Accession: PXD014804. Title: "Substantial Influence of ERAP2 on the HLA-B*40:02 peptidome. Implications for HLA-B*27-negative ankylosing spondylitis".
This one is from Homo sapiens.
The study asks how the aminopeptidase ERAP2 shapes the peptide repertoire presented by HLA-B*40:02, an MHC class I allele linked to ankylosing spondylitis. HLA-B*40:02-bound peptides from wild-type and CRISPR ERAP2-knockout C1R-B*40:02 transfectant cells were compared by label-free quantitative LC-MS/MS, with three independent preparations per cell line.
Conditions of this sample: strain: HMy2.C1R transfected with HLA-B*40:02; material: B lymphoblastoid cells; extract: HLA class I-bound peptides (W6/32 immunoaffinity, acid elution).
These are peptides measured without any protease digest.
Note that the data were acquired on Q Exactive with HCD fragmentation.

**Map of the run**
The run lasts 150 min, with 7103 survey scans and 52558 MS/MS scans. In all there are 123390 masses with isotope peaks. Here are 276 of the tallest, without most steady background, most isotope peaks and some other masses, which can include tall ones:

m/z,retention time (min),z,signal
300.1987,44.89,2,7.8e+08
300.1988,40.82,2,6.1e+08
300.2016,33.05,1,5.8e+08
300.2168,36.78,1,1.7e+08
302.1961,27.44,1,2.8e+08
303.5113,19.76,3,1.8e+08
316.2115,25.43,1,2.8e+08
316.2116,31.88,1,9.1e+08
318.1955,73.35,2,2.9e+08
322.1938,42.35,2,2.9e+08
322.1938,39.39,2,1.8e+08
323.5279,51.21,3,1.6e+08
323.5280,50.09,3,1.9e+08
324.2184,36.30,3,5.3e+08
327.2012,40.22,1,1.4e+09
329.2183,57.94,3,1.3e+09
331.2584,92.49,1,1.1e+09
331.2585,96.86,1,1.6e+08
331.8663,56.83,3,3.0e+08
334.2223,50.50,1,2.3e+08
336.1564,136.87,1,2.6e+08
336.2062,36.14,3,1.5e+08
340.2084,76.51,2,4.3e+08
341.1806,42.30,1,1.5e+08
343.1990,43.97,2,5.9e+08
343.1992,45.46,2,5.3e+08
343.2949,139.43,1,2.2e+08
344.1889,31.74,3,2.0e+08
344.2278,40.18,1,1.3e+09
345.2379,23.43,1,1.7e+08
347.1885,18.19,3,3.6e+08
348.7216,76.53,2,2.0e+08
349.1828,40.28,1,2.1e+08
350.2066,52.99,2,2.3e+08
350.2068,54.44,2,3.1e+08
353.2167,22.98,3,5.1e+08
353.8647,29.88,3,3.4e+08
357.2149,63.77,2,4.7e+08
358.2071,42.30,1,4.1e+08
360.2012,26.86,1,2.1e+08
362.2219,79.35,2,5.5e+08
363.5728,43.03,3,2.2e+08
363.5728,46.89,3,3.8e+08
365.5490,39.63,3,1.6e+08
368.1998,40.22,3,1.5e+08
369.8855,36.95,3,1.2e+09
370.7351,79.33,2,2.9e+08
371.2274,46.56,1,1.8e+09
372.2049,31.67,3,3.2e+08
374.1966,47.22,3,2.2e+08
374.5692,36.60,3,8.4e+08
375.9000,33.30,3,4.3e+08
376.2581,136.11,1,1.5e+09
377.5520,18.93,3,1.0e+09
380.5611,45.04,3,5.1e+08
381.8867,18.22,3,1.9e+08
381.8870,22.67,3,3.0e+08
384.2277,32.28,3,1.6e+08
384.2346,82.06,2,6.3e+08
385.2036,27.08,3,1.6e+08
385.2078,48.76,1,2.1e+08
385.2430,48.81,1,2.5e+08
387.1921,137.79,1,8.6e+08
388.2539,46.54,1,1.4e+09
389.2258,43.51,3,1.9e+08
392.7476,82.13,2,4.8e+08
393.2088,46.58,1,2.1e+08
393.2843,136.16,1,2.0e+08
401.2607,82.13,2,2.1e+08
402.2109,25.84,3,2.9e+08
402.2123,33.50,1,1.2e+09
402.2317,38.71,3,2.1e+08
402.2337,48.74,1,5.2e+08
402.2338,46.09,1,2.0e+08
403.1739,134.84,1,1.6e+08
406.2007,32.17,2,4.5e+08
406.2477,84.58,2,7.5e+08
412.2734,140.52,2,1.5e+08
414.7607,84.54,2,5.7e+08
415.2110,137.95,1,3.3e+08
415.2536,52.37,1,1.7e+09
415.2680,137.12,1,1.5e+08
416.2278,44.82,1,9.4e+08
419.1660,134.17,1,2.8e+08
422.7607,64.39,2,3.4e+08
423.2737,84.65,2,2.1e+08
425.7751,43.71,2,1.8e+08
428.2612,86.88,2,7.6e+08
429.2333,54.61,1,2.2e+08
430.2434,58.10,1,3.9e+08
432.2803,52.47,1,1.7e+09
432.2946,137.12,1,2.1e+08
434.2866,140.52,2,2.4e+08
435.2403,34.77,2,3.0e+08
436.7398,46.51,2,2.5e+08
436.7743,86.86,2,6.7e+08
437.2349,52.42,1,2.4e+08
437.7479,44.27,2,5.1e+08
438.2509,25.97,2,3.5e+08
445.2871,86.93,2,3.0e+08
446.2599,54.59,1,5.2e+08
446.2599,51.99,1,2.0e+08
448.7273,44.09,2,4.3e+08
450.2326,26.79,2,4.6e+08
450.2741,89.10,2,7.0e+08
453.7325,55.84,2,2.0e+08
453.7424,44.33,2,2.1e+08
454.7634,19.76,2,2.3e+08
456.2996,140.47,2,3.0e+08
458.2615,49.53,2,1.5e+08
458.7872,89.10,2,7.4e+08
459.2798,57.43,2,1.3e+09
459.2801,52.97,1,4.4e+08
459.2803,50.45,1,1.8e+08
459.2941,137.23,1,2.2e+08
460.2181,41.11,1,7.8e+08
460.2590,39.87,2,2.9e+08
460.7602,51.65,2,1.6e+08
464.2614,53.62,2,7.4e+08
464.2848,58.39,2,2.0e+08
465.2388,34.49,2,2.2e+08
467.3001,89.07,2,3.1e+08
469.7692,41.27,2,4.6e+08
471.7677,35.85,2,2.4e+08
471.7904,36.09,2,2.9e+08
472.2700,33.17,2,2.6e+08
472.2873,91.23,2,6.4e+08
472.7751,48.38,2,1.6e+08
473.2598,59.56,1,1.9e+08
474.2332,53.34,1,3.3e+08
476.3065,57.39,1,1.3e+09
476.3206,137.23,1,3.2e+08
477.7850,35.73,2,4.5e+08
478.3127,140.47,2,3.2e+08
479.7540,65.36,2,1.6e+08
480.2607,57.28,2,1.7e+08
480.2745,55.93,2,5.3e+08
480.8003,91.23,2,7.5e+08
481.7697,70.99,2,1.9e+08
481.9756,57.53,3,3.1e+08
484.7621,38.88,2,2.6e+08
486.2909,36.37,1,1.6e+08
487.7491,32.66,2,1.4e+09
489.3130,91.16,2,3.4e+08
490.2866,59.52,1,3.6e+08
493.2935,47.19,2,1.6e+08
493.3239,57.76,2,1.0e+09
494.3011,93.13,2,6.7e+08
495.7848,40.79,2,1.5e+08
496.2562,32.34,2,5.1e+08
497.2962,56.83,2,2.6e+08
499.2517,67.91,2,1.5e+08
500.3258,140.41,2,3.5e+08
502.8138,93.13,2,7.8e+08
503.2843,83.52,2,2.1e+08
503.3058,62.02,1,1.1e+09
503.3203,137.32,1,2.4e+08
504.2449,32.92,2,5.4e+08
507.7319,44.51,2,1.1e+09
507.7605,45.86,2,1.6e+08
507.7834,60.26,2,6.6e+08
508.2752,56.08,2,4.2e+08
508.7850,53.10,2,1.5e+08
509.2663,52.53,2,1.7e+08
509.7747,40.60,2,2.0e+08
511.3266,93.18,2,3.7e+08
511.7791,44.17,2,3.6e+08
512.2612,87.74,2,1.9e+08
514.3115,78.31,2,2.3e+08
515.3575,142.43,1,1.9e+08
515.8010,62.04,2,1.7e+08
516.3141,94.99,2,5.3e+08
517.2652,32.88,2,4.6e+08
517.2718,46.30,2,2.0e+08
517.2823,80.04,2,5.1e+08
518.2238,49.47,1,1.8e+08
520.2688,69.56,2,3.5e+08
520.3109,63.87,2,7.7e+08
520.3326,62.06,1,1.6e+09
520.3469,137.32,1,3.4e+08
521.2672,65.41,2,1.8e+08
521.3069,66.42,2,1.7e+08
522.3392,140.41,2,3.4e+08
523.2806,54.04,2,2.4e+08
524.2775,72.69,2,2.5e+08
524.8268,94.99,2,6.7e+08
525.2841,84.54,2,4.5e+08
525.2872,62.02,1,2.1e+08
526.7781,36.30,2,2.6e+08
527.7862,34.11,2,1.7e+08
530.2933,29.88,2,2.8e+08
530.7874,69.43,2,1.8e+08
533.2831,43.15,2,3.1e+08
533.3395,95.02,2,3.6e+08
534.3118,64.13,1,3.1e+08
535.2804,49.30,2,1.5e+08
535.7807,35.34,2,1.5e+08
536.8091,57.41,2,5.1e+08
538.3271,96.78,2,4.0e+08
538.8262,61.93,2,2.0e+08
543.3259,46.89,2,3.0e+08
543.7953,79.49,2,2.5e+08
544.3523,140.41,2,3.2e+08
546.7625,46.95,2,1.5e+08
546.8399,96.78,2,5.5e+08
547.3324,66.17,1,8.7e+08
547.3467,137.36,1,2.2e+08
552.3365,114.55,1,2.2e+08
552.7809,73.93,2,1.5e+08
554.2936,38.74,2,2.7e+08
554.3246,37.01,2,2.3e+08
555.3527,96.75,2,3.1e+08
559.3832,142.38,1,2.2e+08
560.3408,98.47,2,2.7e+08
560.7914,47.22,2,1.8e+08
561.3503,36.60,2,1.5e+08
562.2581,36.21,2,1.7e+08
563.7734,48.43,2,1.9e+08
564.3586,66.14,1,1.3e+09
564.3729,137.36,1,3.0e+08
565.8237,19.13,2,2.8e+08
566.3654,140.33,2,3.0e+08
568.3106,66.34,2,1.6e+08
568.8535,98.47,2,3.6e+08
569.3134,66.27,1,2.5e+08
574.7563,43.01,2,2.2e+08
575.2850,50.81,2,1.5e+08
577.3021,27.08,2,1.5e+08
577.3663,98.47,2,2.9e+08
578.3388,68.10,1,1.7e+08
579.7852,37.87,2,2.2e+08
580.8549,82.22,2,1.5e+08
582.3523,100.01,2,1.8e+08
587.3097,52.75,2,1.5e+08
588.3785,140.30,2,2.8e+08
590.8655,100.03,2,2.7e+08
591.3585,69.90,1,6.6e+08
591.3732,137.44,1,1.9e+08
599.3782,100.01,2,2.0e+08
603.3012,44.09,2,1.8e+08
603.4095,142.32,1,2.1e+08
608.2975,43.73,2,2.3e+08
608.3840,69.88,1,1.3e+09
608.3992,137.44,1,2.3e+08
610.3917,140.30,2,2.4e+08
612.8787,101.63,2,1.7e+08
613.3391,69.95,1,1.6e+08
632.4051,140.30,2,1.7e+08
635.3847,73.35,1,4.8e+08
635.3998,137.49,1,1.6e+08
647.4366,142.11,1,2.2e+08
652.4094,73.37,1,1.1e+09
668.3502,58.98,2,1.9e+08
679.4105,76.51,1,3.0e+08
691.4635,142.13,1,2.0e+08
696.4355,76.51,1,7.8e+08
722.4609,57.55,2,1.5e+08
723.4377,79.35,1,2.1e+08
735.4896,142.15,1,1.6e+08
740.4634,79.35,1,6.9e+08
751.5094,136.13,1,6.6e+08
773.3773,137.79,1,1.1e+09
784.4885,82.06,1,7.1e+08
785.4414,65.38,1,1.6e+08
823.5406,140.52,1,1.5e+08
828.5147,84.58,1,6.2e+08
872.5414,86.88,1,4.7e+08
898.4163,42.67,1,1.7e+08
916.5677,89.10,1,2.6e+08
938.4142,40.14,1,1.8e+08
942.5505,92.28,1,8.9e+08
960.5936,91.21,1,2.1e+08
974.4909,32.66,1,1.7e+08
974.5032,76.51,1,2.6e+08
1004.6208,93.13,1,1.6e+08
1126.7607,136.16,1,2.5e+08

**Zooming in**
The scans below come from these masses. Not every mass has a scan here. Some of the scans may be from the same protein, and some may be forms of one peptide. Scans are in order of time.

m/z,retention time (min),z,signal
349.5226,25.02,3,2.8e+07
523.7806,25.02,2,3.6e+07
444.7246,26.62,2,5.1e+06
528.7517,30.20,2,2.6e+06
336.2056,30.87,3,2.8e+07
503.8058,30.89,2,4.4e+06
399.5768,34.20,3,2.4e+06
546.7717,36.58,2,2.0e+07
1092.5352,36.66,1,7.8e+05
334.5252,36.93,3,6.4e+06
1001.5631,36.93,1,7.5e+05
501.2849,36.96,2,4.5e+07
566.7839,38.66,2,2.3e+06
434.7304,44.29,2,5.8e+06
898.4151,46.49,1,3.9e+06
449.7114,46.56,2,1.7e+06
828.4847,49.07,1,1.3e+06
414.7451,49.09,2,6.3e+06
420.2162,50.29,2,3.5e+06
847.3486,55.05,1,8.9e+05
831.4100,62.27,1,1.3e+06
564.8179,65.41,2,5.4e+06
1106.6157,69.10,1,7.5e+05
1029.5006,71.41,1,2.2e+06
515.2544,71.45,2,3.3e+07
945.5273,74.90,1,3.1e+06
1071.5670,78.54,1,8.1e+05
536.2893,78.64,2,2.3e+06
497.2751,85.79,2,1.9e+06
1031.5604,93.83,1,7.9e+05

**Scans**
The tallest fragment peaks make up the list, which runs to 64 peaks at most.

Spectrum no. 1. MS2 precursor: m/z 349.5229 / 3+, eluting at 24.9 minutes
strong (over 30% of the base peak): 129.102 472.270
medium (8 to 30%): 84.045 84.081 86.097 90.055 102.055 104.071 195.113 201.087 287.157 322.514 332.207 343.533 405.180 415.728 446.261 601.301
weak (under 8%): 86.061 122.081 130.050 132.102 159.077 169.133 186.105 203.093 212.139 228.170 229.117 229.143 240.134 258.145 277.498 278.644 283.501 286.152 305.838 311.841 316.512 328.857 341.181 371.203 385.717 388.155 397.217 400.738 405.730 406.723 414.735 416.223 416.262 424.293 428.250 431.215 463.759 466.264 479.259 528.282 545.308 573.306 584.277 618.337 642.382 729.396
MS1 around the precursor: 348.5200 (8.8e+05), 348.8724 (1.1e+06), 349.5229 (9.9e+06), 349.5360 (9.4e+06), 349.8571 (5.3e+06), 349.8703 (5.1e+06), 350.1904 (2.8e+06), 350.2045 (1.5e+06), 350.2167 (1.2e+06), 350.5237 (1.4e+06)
Peptide: KEM[Oxidation]PVKVEA
Chance of being right: 0.99
Peak annotations:
| m/z | ion |
|---|---|
| 84.045 | imm. E-H2O |
| 84.081 | imm. K-NH3 |
| 90.055 | y1 |
| 102.055 | imm. E |
| 201.087 | y2-H2O |
| 203.093 | b3^2 |
| 240.134 | b2-H2O |
| 258.145 | b2 |
| 341.181 | b3-CH4SO |
| 388.155 | b3-NH3 |
| 405.180 | b3 |
| 405.730 | b7-H2O^2 |
| 414.735 | b7^2 |
| 424.293 | internal PVKV |
| 428.250 | y4-H2O |
| 446.261 | y4 |
| 479.259 | b8^2 |
| 573.306 | a5 |
| 584.277 | b5-NH3 |
| 601.301 | b5 |
| 642.382 | y6 |
| 729.396 | b6 |

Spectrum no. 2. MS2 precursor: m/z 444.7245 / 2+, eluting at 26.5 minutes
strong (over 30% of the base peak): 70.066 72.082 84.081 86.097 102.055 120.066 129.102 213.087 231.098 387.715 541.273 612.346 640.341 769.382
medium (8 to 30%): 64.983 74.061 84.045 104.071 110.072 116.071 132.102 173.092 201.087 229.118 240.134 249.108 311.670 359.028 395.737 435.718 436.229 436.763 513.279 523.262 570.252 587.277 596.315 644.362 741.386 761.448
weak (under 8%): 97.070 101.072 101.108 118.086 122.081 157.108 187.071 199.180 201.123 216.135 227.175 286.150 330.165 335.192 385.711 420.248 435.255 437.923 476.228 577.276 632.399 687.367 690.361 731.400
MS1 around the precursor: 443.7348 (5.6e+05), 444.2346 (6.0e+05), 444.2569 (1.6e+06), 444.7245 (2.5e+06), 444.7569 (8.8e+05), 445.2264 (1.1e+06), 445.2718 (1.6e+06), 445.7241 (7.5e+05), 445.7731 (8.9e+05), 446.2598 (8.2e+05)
Peptide: REGPTVET
Chance of being right: 0.95
Peak annotations:
| m/z | ion |
|---|---|
| 70.066 | imm. P |
| 72.082 | imm. V |
| 74.061 | imm. T |
| 84.045 | imm. E-H2O |
| 102.055 | y1-H2O |
| 120.066 | y1 |
| 187.071 | internal EG |
| 201.123 | internal TV |
| 229.118 | internal VE |
| 231.098 | y2-H2O |
| 249.108 | y2 |
| 286.150 | b2 |
| 311.670 | b6-H2O^2 |
| 330.165 | y3-H2O |
| 435.718 | precursor-H2O^2 |
| 513.279 | a5 |
| 523.262 | b5-H2O |
| 541.273 | b5 |
| 612.346 | a6 |
| 640.341 | b6 |
| 741.386 | a7 |
| 769.382 | b7 |

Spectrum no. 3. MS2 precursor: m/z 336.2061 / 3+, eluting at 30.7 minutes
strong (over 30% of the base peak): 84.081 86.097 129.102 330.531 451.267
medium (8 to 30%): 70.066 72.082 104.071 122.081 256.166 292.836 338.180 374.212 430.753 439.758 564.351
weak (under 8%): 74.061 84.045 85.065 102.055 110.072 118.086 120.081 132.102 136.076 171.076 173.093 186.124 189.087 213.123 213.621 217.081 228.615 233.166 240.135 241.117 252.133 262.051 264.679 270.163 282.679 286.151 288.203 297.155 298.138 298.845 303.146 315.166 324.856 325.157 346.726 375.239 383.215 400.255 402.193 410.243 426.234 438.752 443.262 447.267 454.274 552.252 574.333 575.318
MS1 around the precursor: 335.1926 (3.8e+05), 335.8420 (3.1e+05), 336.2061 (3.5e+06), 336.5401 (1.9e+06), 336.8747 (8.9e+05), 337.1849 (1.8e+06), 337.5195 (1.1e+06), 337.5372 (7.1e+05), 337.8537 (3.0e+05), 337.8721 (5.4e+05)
Peptide: KEGKIYRL
Chance of being right: 0.99
Peak annotations:
| m/z | ion |
|---|---|
| 84.045 | imm. E-H2O |
| 84.081 | imm. K-NH3 |
| 86.097 | imm. L/I |
| 102.055 | imm. E |
| 132.102 | y1 |
| 136.076 | imm. Y |
| 186.124 | internal GK |
| 213.621 | b4-NH3^2 |
| 240.135 | b2-H2O |
| 241.117 | b2-NH3 |
| 270.163 | b5-NH3^2 |
| 282.679 | y4^2 |
| 288.203 | y2 |
| 297.155 | b3-H2O |
| 298.138 | b3-NH3 |
| 315.166 | b3 |
| 330.531 | precursor-NH3^3 |
| 346.726 | y5^2 |
| 375.239 | y6^2 |
| 426.234 | b4-NH3 |
| 430.753 | y7-H2O^2 |
| 439.758 | y7^2 |
| 443.262 | b4 |
| 451.267 | y3 |
| 564.351 | y4 |

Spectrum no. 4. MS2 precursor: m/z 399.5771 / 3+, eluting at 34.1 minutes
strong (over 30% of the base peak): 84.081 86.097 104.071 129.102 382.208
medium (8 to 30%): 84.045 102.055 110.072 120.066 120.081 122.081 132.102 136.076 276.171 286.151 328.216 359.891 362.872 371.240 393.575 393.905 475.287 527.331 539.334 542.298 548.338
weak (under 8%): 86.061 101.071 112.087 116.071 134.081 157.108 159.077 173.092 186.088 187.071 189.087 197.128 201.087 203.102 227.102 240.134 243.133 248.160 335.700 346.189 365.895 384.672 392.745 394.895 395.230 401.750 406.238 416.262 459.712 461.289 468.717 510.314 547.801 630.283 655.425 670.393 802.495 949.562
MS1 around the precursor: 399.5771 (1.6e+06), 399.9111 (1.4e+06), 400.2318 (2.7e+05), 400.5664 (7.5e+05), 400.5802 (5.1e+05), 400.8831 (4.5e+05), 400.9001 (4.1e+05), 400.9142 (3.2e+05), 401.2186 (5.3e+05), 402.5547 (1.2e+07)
Peptide: RELKKFFKT
Chance of being right: 0.99
Peak annotations:
| m/z | ion |
|---|---|
| 84.045 | imm. E-H2O |
| 84.081 | imm. K-NH3 |
| 86.097 | imm. L/I |
| 102.055 | y1-H2O |
| 112.087 | imm. R-NH3 |
| 116.071 | y2-NH3^2 |
| 120.066 | y1 |
| 120.081 | imm. F |
| 243.133 | internal EL |
| 248.160 | y2 |
| 276.171 | internal KF |
| 286.151 | b2 |
| 328.216 | b5^2 |
| 335.700 | y5^2 |
| 371.240 | a3 |
| 382.208 | b3-NH3 |
| 392.745 | b6-H2O^2 |
| 393.575 | precursor-H2O^3 |
| 393.905 | precursor-NH3^3 |
| 395.230 | y3 |
| 401.750 | b6^2 |
| 475.287 | b7^2 |
| 527.331 | b4 |
| 539.334 | b8^2 |
| 542.298 | y4 |
| 655.425 | b5 |
| 670.393 | y5 |
| 802.495 | b6 |
| 949.562 | b7 |

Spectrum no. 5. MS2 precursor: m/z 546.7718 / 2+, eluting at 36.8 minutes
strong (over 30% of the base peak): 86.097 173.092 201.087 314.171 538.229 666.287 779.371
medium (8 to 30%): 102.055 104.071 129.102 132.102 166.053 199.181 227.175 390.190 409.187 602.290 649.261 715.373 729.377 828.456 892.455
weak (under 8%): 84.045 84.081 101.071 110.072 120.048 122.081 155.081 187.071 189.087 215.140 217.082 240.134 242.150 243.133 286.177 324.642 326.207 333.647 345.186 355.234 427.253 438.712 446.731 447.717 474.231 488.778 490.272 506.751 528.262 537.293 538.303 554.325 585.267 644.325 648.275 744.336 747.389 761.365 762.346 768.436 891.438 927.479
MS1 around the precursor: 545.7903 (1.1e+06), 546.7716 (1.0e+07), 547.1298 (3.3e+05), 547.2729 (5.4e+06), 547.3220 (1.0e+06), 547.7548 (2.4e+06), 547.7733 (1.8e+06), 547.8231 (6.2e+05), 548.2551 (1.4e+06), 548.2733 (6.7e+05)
Peptide: AEILQESRM[Oxidation]
Chance of being right: 0.99
Peak annotations:
| m/z | ion |
|---|---|
| 84.045 | imm. E-H2O |
| 86.097 | imm. L/I |
| 101.071 | imm. Q |
| 102.055 | imm. E |
| 166.053 | y1 |
| 173.092 | a2 |
| 189.087 | internal ES-CO |
| 199.181 | internal IL-CO |
| 201.087 | b2 |
| 215.140 | internal EI-CO |
| 217.082 | internal ES |
| 227.175 | internal IL |
| 242.150 | internal LQ |
| 243.133 | internal EI |
| 286.177 | a3 |
| 314.171 | b3 |
| 324.642 | y5-H2O^2 |
| 333.647 | y5^2 |
| 345.186 | y3-CH4SO |
| 355.234 | internal ILQ |
| 390.190 | y6^2 |
| 409.187 | y3 |
| 427.253 | b4 |
| 446.731 | y7^2 |
| 474.231 | y4-CH4SO |
| 538.229 | y4 |
| 602.290 | y5-CH4SO |
| 648.275 | y5-H2O |
| 649.261 | y5-NH3 |
| 666.287 | y5 |
| 715.373 | y6-CH4SO |
| 761.365 | y6-H2O |
| 762.346 | y6-NH3 |
| 779.371 | y6 |
| 828.456 | y7-CH4SO |
| 892.455 | y7 |

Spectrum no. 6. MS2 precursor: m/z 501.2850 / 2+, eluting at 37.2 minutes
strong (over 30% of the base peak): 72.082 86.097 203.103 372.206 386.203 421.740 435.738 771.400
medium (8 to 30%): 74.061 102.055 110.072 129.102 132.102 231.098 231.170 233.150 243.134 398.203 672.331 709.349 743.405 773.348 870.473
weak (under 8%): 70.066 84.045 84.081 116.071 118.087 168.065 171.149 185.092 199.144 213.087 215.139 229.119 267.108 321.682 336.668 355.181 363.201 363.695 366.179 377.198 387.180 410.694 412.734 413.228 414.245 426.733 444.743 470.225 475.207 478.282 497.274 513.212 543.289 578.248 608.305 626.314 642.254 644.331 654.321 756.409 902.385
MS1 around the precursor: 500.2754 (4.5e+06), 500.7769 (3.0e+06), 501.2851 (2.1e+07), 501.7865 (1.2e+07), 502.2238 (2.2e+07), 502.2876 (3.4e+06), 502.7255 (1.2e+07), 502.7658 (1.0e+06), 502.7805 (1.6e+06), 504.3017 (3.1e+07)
Peptide: REKEEVVL
Chance of being right: 0.95
Peak annotations:
| m/z | ion |
|---|---|
| 72.082 | imm. V |
| 84.045 | imm. E-H2O |
| 84.081 | imm. K-NH3 |
| 86.097 | imm. L/I |
| 102.055 | imm. E |
| 132.102 | y1 |
| 231.170 | y2 |
| 336.668 | b5^2 |
| 377.198 | b6-H2O^2 |
| 386.203 | b6^2 |
| 414.245 | b3 |
| 426.733 | b7-H2O^2 |
| 435.738 | b7^2 |
| 543.289 | b4 |
| 654.321 | b5-H2O |
| 672.331 | b5 |
| 743.405 | a6 |
| 771.400 | b6 |
| 870.473 | b7 |
Apparently also in the isolation window: TEM[Oxidation]EVHEL [z=2] - b2 231.098, y3 398.203, y4 497.274, y5 626.314, y6 773.348

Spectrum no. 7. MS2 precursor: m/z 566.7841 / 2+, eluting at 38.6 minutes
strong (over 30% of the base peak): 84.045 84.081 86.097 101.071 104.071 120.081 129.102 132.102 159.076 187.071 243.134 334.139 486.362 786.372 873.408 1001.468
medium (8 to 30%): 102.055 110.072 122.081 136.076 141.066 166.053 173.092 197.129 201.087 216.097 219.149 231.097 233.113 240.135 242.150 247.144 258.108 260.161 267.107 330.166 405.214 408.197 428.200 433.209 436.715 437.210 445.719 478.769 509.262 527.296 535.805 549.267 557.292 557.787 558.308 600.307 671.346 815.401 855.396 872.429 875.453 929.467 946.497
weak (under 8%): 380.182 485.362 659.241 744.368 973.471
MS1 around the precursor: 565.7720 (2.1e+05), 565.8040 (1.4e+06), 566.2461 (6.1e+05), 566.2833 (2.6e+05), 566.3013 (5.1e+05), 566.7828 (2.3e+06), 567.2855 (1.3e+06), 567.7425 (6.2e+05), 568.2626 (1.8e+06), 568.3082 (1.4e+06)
Peptide: GEALRGSDSQL
Chance of being right: 0.99
Peak annotations:
| m/z | ion |
|---|---|
| 84.045 | imm. E-H2O |
| 86.097 | imm. L/I |
| 101.071 | imm. Q |
| 102.055 | imm. E |
| 132.102 | y1 |
| 159.076 | a2 |
| 187.071 | b2 |
| 242.150 | y2-H2O |
| 243.134 | y2-NH3 |
| 258.108 | b3 |
| 260.161 | y2 |
| 330.166 | y3-NH3 |
| 428.200 | b9-H2O^2 |
| 437.210 | b9^2 |
| 527.296 | b5 |
| 671.346 | b7 |
| 744.368 | y7-H2O |
| 786.372 | b8 |
| 855.396 | b9-H2O |
| 873.408 | b9 |
| 875.453 | y8 |
| 929.467 | y9-NH3 |
| 946.497 | y9 |
| 973.471 | a10 |
| 1001.468 | b10 |

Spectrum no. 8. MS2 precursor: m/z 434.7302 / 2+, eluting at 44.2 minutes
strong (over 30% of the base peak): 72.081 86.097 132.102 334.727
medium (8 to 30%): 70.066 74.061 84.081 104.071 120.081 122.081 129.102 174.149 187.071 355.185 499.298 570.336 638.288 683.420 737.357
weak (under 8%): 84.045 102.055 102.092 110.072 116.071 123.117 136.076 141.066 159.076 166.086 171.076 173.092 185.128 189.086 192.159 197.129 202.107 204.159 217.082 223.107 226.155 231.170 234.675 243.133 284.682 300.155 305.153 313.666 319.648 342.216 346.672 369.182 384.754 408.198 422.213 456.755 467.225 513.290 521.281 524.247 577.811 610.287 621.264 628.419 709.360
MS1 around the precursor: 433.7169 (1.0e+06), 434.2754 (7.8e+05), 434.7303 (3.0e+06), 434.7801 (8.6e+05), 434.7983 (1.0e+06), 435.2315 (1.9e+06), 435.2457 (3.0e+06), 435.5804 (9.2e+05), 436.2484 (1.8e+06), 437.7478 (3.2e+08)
Peptide: TDIHGNVL
Chance of being right: 0.99
Peak annotations:
| m/z | ion |
|---|---|
| 72.081 | imm. V |
| 74.061 | a1 |
| 86.097 | imm. L/I |
| 110.072 | imm. H |
| 132.102 | y1 |
| 189.086 | a2 |
| 217.082 | b2 |
| 231.170 | y2 |
| 319.648 | b6^2 |
| 369.182 | b7^2 |
| 408.198 | internal HGNV |
| 422.213 | internal IHGN |
| 467.225 | b4 |
| 524.247 | b5 |
| 621.264 | b6-NH3 |
| 638.288 | b6 |
| 709.360 | a7 |
| 737.357 | b7 |

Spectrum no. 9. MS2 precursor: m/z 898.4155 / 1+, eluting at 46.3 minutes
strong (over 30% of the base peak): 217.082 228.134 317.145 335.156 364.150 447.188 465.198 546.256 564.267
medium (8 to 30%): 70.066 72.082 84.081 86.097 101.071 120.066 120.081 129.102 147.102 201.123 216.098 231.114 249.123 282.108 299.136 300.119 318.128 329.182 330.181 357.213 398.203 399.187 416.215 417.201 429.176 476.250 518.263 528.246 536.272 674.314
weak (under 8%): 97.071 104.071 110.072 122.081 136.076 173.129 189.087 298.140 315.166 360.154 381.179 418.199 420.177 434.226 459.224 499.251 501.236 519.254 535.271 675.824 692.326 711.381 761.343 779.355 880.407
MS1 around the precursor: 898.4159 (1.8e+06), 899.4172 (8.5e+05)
Peptide: SEFTVQST
Chance of being right: 0.99
Peak annotations:
| m/z | ion |
|---|---|
| 72.082 | imm. V |
| 101.071 | imm. Q |
| 120.066 | y1 |
| 120.081 | imm. F |
| 173.129 | internal TV-CO |
| 189.087 | a2 |
| 201.123 | internal TV |
| 216.098 | internal QS |
| 217.082 | b2 |
| 228.134 | internal VQ |
| 231.114 | internal FT-H2O |
| 249.123 | internal FT |
| 315.166 | internal VQS |
| 317.145 | y3-H2O |
| 329.182 | internal TVQ |
| 335.156 | y3 |
| 364.150 | b3 |
| 416.215 | y4-H2O |
| 417.201 | y4-NH3 |
| 434.226 | y4 |
| 447.188 | b4-H2O |
| 465.198 | b4 |
| 476.250 | internal FTVQ |
| 535.271 | y5 |
| 536.272 | a5 |
| 546.256 | b5-H2O |
| 564.267 | b5 |
| 674.314 | b6-H2O |
| 692.326 | b6 |
| 761.343 | b7-H2O |
| 779.355 | b7 |
| 880.407 | precursor-H2O |

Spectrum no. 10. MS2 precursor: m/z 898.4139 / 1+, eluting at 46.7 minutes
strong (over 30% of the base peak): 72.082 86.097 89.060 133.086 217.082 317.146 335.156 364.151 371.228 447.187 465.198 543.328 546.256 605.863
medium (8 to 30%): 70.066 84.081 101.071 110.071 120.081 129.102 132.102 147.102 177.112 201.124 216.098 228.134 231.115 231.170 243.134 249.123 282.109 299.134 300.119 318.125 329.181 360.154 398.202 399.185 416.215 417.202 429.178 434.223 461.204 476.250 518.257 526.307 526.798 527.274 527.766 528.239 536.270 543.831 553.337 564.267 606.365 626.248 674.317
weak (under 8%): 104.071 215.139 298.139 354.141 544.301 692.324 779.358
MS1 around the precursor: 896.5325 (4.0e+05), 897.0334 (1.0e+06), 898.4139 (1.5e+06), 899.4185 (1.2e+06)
The same precursor as scan 9 and at about the same time. Recurring here: scan 9's b2, b3, b4, b5, b6, b7, y3 and y4.
Peptide: SEFTVQST
Chance of being right: 0.99
Peak annotations:
| m/z | ion |
|---|---|
| 72.082 | imm. V |
| 101.071 | imm. Q |
| 120.081 | imm. F |
| 217.082 | b2 |
| 317.146 | y3-H2O |
| 329.181 | internal TVQ |
| 335.156 | y3 |
| 364.151 | b3 |
| 416.215 | y4-H2O |
| 417.202 | y4-NH3 |
| 434.223 | y4 |
| 447.187 | b4-H2O |
| 465.198 | b4 |
| 476.250 | internal FTVQ |
| 536.270 | a5 |
| 546.256 | b5-H2O |
| 564.267 | b5 |
| 674.317 | b6-H2O |
| 692.324 | b6 |
| 779.358 | b7 |

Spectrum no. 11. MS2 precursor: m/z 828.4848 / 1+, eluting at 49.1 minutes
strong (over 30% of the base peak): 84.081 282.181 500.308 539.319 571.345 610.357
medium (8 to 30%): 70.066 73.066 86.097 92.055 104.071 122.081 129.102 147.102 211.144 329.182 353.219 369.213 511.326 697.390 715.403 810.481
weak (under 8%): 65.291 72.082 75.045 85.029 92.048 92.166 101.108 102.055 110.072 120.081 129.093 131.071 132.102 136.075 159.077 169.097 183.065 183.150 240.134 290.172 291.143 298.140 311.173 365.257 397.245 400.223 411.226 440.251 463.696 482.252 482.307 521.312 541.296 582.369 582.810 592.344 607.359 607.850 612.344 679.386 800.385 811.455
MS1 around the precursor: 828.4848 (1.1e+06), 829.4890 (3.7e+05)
Peptide: KEAPIASL
Chance of being right: 0.99
Peak annotations:
| m/z | ion |
|---|---|
| 70.066 | imm. P |
| 84.081 | imm. K-NH3 |
| 86.097 | imm. L/I |
| 101.108 | a1 |
| 102.055 | imm. E |
| 132.102 | y1 |
| 159.077 | internal AS |
| 169.097 | internal AP |
| 183.150 | internal PI-CO |
| 211.144 | internal PI |
| 282.181 | internal API |
| 290.172 | y3 |
| 298.140 | internal EAP |
| 329.182 | b3 |
| 353.219 | internal APIA |
| 369.213 | internal PIAS |
| 411.226 | internal EAPI |
| 500.308 | y5 |
| 511.326 | a5 |
| 521.312 | b5-H2O |
| 539.319 | b5 |
| 571.345 | y6 |
| 592.344 | b6-H2O |
| 610.357 | b6 |
| 679.386 | b7-H2O |
| 697.390 | b7 |
| 810.481 | precursor-H2O |
| 811.455 | precursor-NH3 |

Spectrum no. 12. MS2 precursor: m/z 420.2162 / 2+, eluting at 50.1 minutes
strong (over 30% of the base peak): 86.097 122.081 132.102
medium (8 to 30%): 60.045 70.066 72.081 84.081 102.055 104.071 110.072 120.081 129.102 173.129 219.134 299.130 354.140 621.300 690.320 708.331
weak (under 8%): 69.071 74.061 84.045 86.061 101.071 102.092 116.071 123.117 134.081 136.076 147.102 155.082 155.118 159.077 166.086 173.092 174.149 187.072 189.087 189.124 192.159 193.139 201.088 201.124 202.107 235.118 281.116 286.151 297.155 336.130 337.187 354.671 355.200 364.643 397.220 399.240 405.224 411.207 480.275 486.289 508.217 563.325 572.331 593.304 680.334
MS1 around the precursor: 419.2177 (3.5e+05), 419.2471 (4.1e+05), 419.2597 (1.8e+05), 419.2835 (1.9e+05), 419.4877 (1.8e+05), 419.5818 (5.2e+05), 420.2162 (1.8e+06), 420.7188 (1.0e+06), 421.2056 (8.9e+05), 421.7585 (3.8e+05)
Peptide: SEHPGLSI
Chance of being right: 0.70
Peak annotations:
| m/z | ion |
|---|---|
| 60.045 | a1 |
| 70.066 | imm. P |
| 84.045 | imm. E-H2O |
| 86.097 | imm. L/I |
| 102.055 | imm. E |
| 110.072 | imm. H |
| 132.102 | y1 |
| 155.082 | internal PG |
| 189.087 | a2 |
| 201.124 | y2-H2O |
| 219.134 | y2 |
| 235.118 | internal HP |
| 336.130 | b3-H2O |
| 354.140 | b3 |
| 354.671 | b7^2 |
| 355.200 | internal PGLS |
| 405.224 | internal HPGL |
| 411.207 | precursor-H2O^2 |
| 486.289 | y5 |
| 508.217 | b5 |
| 593.304 | a6 |
| 621.300 | b6 |
| 680.334 | a7 |
| 690.320 | b7-H2O |
| 708.331 | b7 |

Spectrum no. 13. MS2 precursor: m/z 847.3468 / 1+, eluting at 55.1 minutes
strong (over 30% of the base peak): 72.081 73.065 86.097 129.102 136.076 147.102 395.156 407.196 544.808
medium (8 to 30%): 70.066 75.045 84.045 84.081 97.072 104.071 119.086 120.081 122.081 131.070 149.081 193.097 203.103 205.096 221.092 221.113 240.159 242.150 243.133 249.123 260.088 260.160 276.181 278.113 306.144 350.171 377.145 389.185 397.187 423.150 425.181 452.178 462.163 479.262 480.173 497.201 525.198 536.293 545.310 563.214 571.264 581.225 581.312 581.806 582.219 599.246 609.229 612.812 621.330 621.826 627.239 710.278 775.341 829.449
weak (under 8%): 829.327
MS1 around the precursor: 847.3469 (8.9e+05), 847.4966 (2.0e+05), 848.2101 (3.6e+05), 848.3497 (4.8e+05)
Peptide: SDGYGFTT
Chance of being right: 0.99
Peak annotations:
| m/z | ion |
|---|---|
| 120.081 | imm. F |
| 136.076 | imm. Y |
| 203.103 | y2-H2O |
| 221.113 | y2 |
| 260.088 | b3 |
| 278.113 | internal GYG |
| 306.144 | internal GFT |
| 350.171 | y3-H2O |
| 395.156 | a4 |
| 407.196 | y4-H2O |
| 423.150 | b4 |
| 425.181 | internal GYGF |
| 452.178 | a5 |
| 462.163 | b5-H2O |
| 480.173 | b5 |
| 599.246 | a6 |
| 609.229 | b6-H2O |
| 627.239 | b6 |
| 710.278 | b7-H2O |
| 829.327 | precursor-H2O |

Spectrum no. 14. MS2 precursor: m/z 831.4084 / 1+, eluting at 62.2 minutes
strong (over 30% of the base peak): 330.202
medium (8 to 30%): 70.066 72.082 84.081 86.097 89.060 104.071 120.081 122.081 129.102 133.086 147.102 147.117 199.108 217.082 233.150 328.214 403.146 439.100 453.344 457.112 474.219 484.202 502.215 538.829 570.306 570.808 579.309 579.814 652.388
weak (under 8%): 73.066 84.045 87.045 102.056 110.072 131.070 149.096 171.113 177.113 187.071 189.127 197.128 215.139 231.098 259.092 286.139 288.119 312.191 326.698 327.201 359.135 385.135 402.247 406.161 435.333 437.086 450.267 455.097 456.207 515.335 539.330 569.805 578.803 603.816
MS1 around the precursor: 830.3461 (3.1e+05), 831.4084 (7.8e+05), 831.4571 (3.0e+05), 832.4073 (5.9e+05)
Peptide: SEADVPTL
Chance of being right: 0.98
Peak annotations:
| m/z | ion |
|---|---|
| 70.066 | imm. P |
| 72.082 | imm. V |
| 84.045 | imm. E-H2O |
| 86.097 | imm. L/I |
| 102.056 | imm. E |
| 215.139 | y2-H2O |
| 217.082 | b2 |
| 233.150 | y2 |
| 286.139 | internal ADV |
| 288.119 | b3 |
| 312.191 | y3-H2O |
| 330.202 | y3 |
| 385.135 | b4-H2O |
| 403.146 | b4 |
| 474.219 | a5 |
| 484.202 | b5-H2O |
| 502.215 | b5 |

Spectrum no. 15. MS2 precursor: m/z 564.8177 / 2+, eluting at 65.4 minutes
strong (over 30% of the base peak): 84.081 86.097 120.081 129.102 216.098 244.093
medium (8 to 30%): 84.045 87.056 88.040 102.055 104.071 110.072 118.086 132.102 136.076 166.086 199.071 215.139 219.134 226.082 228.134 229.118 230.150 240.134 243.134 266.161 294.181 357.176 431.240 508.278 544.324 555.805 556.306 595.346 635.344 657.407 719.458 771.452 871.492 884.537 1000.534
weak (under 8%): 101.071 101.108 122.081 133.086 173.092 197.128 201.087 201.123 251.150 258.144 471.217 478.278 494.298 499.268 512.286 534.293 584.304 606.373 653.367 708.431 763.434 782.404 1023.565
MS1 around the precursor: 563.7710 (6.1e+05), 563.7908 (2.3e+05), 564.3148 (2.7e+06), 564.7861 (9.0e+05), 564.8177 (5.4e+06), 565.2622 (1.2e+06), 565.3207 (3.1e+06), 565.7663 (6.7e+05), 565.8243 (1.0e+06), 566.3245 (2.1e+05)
Peptide: KEYITKFSL
Chance of being right: 0.99
Peak annotations:
| m/z | ion |
|---|---|
| 84.045 | imm. E-H2O |
| 84.081 | imm. K-NH3 |
| 86.097 | imm. L/I |
| 101.108 | a1 |
| 102.055 | imm. E |
| 120.081 | imm. F |
| 132.102 | y1 |
| 136.076 | imm. Y |
| 201.123 | y2-H2O |
| 219.134 | y2 |
| 230.150 | a2 |
| 240.134 | b2-H2O |
| 258.144 | b2 |
| 494.298 | y4 |
| 499.268 | b8^2 |
| 534.293 | b4 |
| 556.306 | precursor-NH3^2 |
| 595.346 | y5 |
| 635.344 | b5 |
| 708.431 | y6 |
| 763.434 | b6 |
| 871.492 | y7 |
| 1000.534 | y8 |

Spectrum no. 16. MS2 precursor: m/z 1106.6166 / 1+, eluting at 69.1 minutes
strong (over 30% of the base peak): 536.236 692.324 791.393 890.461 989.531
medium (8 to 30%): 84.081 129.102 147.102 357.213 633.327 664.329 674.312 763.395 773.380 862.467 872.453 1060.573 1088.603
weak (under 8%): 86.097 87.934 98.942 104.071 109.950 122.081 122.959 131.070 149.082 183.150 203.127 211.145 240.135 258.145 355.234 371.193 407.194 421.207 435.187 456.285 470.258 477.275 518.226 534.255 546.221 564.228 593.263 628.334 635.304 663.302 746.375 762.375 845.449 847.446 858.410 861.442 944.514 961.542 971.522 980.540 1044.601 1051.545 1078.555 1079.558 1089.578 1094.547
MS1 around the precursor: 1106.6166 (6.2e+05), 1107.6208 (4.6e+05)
Peptide: KEYDGVVVVV
Chance of being right: 0.90
Peak annotations:
| m/z | ion |
|---|---|
| 84.081 | imm. K-NH3 |
| 258.145 | b2 |
| 355.234 | internal GVVV |
| 371.193 | internal DGVV |
| 421.207 | b3 |
| 435.187 | internal YDGV |
| 536.236 | b4 |
| 664.329 | a6 |
| 674.312 | b6-H2O |
| 692.324 | b6 |
| 763.395 | a7 |
| 773.380 | b7-H2O |
| 791.393 | b7 |
| 862.467 | a8 |
| 872.453 | b8-H2O |
| 890.461 | b8 |
| 961.542 | a9 |
| 971.522 | b9-H2O |
| 989.531 | b9 |
| 1088.603 | precursor-H2O |
| 1089.578 | precursor-NH3 |

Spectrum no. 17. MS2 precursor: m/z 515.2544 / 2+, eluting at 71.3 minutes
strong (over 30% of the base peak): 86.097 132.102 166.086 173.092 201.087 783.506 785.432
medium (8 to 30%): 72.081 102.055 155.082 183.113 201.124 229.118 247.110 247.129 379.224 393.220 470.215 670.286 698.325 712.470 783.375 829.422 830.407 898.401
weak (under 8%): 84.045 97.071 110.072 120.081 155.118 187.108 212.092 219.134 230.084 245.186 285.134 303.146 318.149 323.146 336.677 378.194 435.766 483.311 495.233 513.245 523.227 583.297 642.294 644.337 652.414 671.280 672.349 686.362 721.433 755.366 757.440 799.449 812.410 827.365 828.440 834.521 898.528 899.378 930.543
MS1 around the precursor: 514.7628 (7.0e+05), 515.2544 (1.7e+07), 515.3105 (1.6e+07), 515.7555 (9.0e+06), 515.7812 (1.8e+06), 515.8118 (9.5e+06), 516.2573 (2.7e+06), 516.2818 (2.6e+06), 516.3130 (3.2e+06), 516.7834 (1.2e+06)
Peptide: AEANHFIDL
Chance of being right: 0.99
Peak annotations:
| m/z | ion |
|---|---|
| 84.045 | imm. E-H2O |
| 86.097 | imm. L/I |
| 102.055 | imm. E |
| 110.072 | imm. H |
| 120.081 | imm. F |
| 132.102 | y1 |
| 173.092 | a2 |
| 201.087 | b2 |
| 229.118 | y2-H2O |
| 247.129 | y2 |
| 285.134 | internal HF |
| 323.146 | internal ANH |
| 470.215 | internal ANHF |
| 495.233 | a5 |
| 513.245 | internal HFID |
| 523.227 | b5 |
| 644.337 | y5 |
| 670.286 | b6 |
| 783.375 | b7 |
| 829.422 | y7 |
| 898.401 | b8 |

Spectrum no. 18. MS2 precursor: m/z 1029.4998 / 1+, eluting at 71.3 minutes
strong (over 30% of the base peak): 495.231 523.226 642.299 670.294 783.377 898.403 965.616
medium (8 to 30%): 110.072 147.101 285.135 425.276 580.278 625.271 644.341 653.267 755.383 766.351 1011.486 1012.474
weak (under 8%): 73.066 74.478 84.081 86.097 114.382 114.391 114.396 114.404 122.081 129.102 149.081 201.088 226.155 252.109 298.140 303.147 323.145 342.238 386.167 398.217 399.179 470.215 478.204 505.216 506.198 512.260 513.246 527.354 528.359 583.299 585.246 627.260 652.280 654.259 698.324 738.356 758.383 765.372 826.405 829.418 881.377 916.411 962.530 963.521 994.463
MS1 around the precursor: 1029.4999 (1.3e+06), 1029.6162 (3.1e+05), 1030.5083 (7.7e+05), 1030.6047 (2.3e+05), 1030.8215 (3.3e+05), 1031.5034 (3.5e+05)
The same neutral mass as scan 17, at another charge and at about the same time. Recurring here: that scan's b2, b5, b6, b7, b8, y5 and y7.
Peptide: AEANHFIDL
Chance of being right: 0.99
Peak annotations:
| m/z | ion |
|---|---|
| 86.097 | imm. L/I |
| 110.072 | imm. H |
| 201.088 | b2 |
| 252.109 | internal NH |
| 285.135 | internal HF |
| 323.145 | internal ANH |
| 386.167 | b4 |
| 398.217 | internal HFI |
| 399.179 | internal NHF |
| 470.215 | internal ANHF |
| 495.231 | a5 |
| 505.216 | b5-H2O |
| 506.198 | b5-NH3 |
| 512.260 | internal NHFI |
| 513.246 | internal HFID |
| 523.226 | b5 |
| 642.299 | a6 |
| 644.341 | y5 |
| 652.280 | b6-H2O |
| 653.267 | b6-NH3 |
| 670.294 | b6 |
| 755.383 | a7 |
| 758.383 | y6 |
| 765.372 | b7-H2O |
| 766.351 | b7-NH3 |
| 783.377 | b7 |
| 829.418 | y7 |
| 881.377 | b8-NH3 |
| 898.403 | b8 |
| 1011.486 | precursor-H2O |
| 1012.474 | precursor-NH3 |

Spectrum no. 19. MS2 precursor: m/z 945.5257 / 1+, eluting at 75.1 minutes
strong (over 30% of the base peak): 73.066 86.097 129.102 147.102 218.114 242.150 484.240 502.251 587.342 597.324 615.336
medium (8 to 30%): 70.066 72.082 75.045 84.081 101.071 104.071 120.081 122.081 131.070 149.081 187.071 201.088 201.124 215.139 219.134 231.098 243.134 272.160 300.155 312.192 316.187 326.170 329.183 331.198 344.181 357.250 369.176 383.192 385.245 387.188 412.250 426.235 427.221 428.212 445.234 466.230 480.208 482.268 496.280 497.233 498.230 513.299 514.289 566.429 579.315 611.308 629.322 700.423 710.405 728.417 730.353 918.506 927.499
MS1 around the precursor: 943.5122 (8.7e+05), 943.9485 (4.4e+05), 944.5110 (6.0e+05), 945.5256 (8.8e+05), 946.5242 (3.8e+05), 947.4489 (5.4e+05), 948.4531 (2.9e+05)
Peptide: TELTGIIQA
Chance of being right: 0.99
Peak annotations:
| m/z | ion |
|---|---|
| 86.097 | imm. L/I |
| 101.071 | imm. Q |
| 215.139 | internal LT |
| 218.114 | y2 |
| 231.098 | b2 |
| 242.150 | internal IQ |
| 243.134 | internal EL |
| 272.160 | internal LTG |
| 316.187 | a3 |
| 331.198 | y3 |
| 344.181 | b3 |
| 385.245 | internal LTGI |
| 427.221 | b4-H2O |
| 445.234 | b4 |
| 484.240 | b5-H2O |
| 502.251 | b5 |
| 587.342 | a6 |
| 597.324 | b6-H2O |
| 615.336 | b6 |
| 700.423 | a7 |
| 710.405 | b7-H2O |
| 728.417 | b7 |

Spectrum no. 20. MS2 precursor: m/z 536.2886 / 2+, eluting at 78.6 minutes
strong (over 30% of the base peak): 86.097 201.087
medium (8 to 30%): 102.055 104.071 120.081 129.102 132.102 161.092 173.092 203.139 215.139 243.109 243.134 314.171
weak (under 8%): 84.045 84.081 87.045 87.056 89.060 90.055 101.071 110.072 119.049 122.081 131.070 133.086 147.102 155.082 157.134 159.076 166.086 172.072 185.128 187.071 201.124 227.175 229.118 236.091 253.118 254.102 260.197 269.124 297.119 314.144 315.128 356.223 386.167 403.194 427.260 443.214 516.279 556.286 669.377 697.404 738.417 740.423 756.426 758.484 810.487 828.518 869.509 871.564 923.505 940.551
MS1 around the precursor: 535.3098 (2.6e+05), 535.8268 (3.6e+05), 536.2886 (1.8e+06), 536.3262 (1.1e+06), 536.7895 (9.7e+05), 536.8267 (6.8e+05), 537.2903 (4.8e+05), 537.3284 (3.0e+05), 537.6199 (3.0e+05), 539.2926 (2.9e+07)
Peptide: AEILELAGNAA
Chance of being right: 0.99
Peak annotations:
| m/z | ion |
|---|---|
| 84.045 | imm. E-H2O |
| 86.097 | imm. L/I |
| 87.056 | imm. N |
| 90.055 | y1 |
| 102.055 | imm. E |
| 157.134 | internal LA-CO |
| 161.092 | y2 |
| 172.072 | internal GN |
| 173.092 | a2 |
| 185.128 | internal LA |
| 201.087 | b2 |
| 215.139 | internal EI-CO |
| 227.175 | internal IL |
| 243.109 | internal AGN |
| 243.134 | internal EI |
| 314.144 | y4-H2O |
| 314.171 | b3 |
| 315.128 | y4-NH3 |
| 386.167 | y5-NH3 |
| 403.194 | y5 |
| 427.260 | b4 |
| 516.279 | y6 |
| 669.377 | b6 |
| 740.423 | b7 |

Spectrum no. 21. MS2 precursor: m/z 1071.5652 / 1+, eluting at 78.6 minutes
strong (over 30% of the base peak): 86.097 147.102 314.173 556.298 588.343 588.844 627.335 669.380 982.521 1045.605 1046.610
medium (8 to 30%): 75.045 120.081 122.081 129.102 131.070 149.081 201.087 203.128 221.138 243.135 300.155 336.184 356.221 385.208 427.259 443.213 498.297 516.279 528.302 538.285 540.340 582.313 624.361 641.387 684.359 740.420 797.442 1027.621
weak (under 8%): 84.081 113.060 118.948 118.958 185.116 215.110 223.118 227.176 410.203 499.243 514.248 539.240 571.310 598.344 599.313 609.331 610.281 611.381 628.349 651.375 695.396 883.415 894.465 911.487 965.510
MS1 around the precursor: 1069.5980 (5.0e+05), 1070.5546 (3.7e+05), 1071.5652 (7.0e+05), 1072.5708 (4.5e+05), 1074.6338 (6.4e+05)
Same neutral mass as scan 20, in a different charge state and at about the same time. Recurring here: that scan's b2, b3, b4, b6, b7 and y6.
Peptide: AEILELAGNAA
Chance of being right: 0.99
Peak annotations:
| m/z | ion |
|---|---|
| 86.097 | imm. L/I |
| 201.087 | b2 |
| 314.173 | b3 |
| 356.221 | internal EIL |
| 427.259 | b4 |
| 516.279 | y6 |
| 528.302 | a5 |
| 538.285 | b5-H2O |
| 556.298 | b5 |
| 641.387 | a6 |
| 651.375 | b6-H2O |
| 669.380 | b6 |
| 740.420 | b7 |
| 797.442 | b8 |
| 894.465 | b9-NH3 |
| 911.487 | b9 |
| 982.521 | b10 |

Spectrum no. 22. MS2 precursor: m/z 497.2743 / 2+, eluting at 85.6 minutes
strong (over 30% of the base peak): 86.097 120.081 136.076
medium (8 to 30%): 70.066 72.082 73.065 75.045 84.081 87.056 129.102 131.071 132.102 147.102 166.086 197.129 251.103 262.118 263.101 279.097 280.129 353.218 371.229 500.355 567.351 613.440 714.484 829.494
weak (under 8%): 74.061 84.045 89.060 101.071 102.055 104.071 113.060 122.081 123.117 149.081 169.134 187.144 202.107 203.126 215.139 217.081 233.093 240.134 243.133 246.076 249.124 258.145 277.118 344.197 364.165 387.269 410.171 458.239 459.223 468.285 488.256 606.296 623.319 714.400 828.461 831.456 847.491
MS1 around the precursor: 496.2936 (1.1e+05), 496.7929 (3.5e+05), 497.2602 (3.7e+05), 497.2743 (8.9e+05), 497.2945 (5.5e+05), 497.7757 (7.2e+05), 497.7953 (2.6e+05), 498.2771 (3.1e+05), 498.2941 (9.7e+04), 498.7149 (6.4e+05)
Peptide: KEIPVFNF
Chance of being right: 0.99
Peak annotations:
| m/z | ion |
|---|---|
| 70.066 | imm. P |
| 72.082 | imm. V |
| 84.045 | imm. E-H2O |
| 84.081 | imm. K-NH3 |
| 86.097 | imm. L/I |
| 87.056 | imm. N |
| 102.055 | imm. E |
| 120.081 | imm. F |
| 166.086 | y1 |
| 169.134 | internal PV-CO |
| 197.129 | internal PV |
| 215.139 | internal EI-CO |
| 240.134 | b2-H2O |
| 243.133 | internal EI |
| 258.145 | b2 |
| 262.118 | y2-H2O |
| 263.101 | y2-NH3 |
| 280.129 | y2 |
| 344.197 | internal PVF |
| 353.218 | b3-H2O |
| 371.229 | b3 |
| 410.171 | y3-NH3 |
| 458.239 | internal PVFN |
| 468.285 | b4 |
| 567.351 | b5 |
| 606.296 | y5-NH3 |
| 623.319 | y5 |
| 828.461 | b7 |

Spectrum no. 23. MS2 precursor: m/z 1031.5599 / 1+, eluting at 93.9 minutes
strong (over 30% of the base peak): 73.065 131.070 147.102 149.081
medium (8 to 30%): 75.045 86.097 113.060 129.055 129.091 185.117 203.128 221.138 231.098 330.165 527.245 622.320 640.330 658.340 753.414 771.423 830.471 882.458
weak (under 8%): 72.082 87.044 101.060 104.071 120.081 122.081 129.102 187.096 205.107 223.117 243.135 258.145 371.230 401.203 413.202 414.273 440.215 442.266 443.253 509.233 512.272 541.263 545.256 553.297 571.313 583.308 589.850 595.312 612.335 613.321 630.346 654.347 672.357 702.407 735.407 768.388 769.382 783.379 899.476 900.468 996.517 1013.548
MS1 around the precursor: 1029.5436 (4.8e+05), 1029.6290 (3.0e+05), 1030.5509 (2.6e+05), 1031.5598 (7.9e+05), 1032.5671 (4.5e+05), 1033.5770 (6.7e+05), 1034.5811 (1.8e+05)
Peptide: TEVAGSLLEL
Chance of being right: 0.99
Peak annotations:
| m/z | ion |
|---|---|
| 72.082 | imm. V |
| 86.097 | imm. L/I |
| 231.098 | b2 |
| 243.135 | y2-H2O |
| 258.145 | internal GSL |
| 330.165 | b3 |
| 371.230 | internal GSLL |
| 401.203 | b4 |
| 440.215 | b5-H2O |
| 443.253 | internal SLLE |
| 527.245 | b6-H2O |
| 545.256 | b6 |
| 630.346 | a7 |
| 640.330 | b7-H2O |
| 658.340 | b7 |
| 702.407 | y7 |
| 753.414 | b8-H2O |
| 771.423 | b8 |
| 882.458 | b9-H2O |
| 900.468 | b9 |
| 1013.548 | precursor-H2O |

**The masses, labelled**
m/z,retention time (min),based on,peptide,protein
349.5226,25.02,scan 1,KEM[Oxidation]PVKVEA,IPO8
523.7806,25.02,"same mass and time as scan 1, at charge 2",KEM[Oxidation]PVKVEA,IPO8
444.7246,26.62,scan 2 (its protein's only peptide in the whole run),REGPTVET,KIAA1143 (rests on one peptide)
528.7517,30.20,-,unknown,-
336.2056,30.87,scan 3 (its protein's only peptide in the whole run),KEGKIYRL,UBXN4 (rests on one peptide)
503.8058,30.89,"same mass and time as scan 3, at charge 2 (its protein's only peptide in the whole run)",KEGKIYRL,UBXN4 (rests on one peptide)
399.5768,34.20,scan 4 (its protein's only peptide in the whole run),RELKKFFKT,SLC25A43 (rests on one peptide)
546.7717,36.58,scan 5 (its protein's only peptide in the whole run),AEILQESRM[Oxidation],TBCA (rests on one peptide)
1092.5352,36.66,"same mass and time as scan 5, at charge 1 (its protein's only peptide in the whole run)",AEILQESRM[Oxidation],TBCA (rests on one peptide)
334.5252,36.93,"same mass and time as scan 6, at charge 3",REKEEVVL,PCNT
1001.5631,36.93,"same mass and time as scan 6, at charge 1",REKEEVVL,PCNT
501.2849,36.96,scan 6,REKEEVVL,PCNT
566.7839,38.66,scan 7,GEALRGSDSQL,BCAR3
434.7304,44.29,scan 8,TDIHGNVL,BPNT1
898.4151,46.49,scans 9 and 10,SEFTVQST,HNRNPF
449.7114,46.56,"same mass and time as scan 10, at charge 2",SEFTVQST,HNRNPF
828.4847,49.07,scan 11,KEAPIASL,KDM4B
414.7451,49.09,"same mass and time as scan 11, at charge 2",KEAPIASL,KDM4B
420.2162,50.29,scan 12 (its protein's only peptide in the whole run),SEHPGLSI (uncertain),"HMGB2, if the peptide is right (rests on one peptide)"
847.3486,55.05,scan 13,SDGYGFTT,HNRNPF
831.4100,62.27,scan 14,SEADVPTL,TRPM2
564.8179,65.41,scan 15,KEYITKFSL,DSN1
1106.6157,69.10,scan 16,KEYDGVVVVV,MT-ND6
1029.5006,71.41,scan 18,AEANHFIDL,OGT
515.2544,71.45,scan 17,AEANHFIDL,OGT
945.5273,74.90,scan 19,TELTGIIQA,ERI3
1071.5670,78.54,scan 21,AEILELAGNAA,H2AC4 (or a close relative)
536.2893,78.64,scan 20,AEILELAGNAA,H2AC4 (or a close relative)
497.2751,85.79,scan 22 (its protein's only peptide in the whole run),KEIPVFNF,TRAFD1 (rests on one peptide)
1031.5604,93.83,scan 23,TEVAGSLLEL,QRICH1

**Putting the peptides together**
- Scans 9, 10 and 13: 2 peptides of Heterogeneous nuclear ribonucleoprotein F (HNRNPF, P52597). These scans cover residues 250-257 and 279-286 of its 415 residues.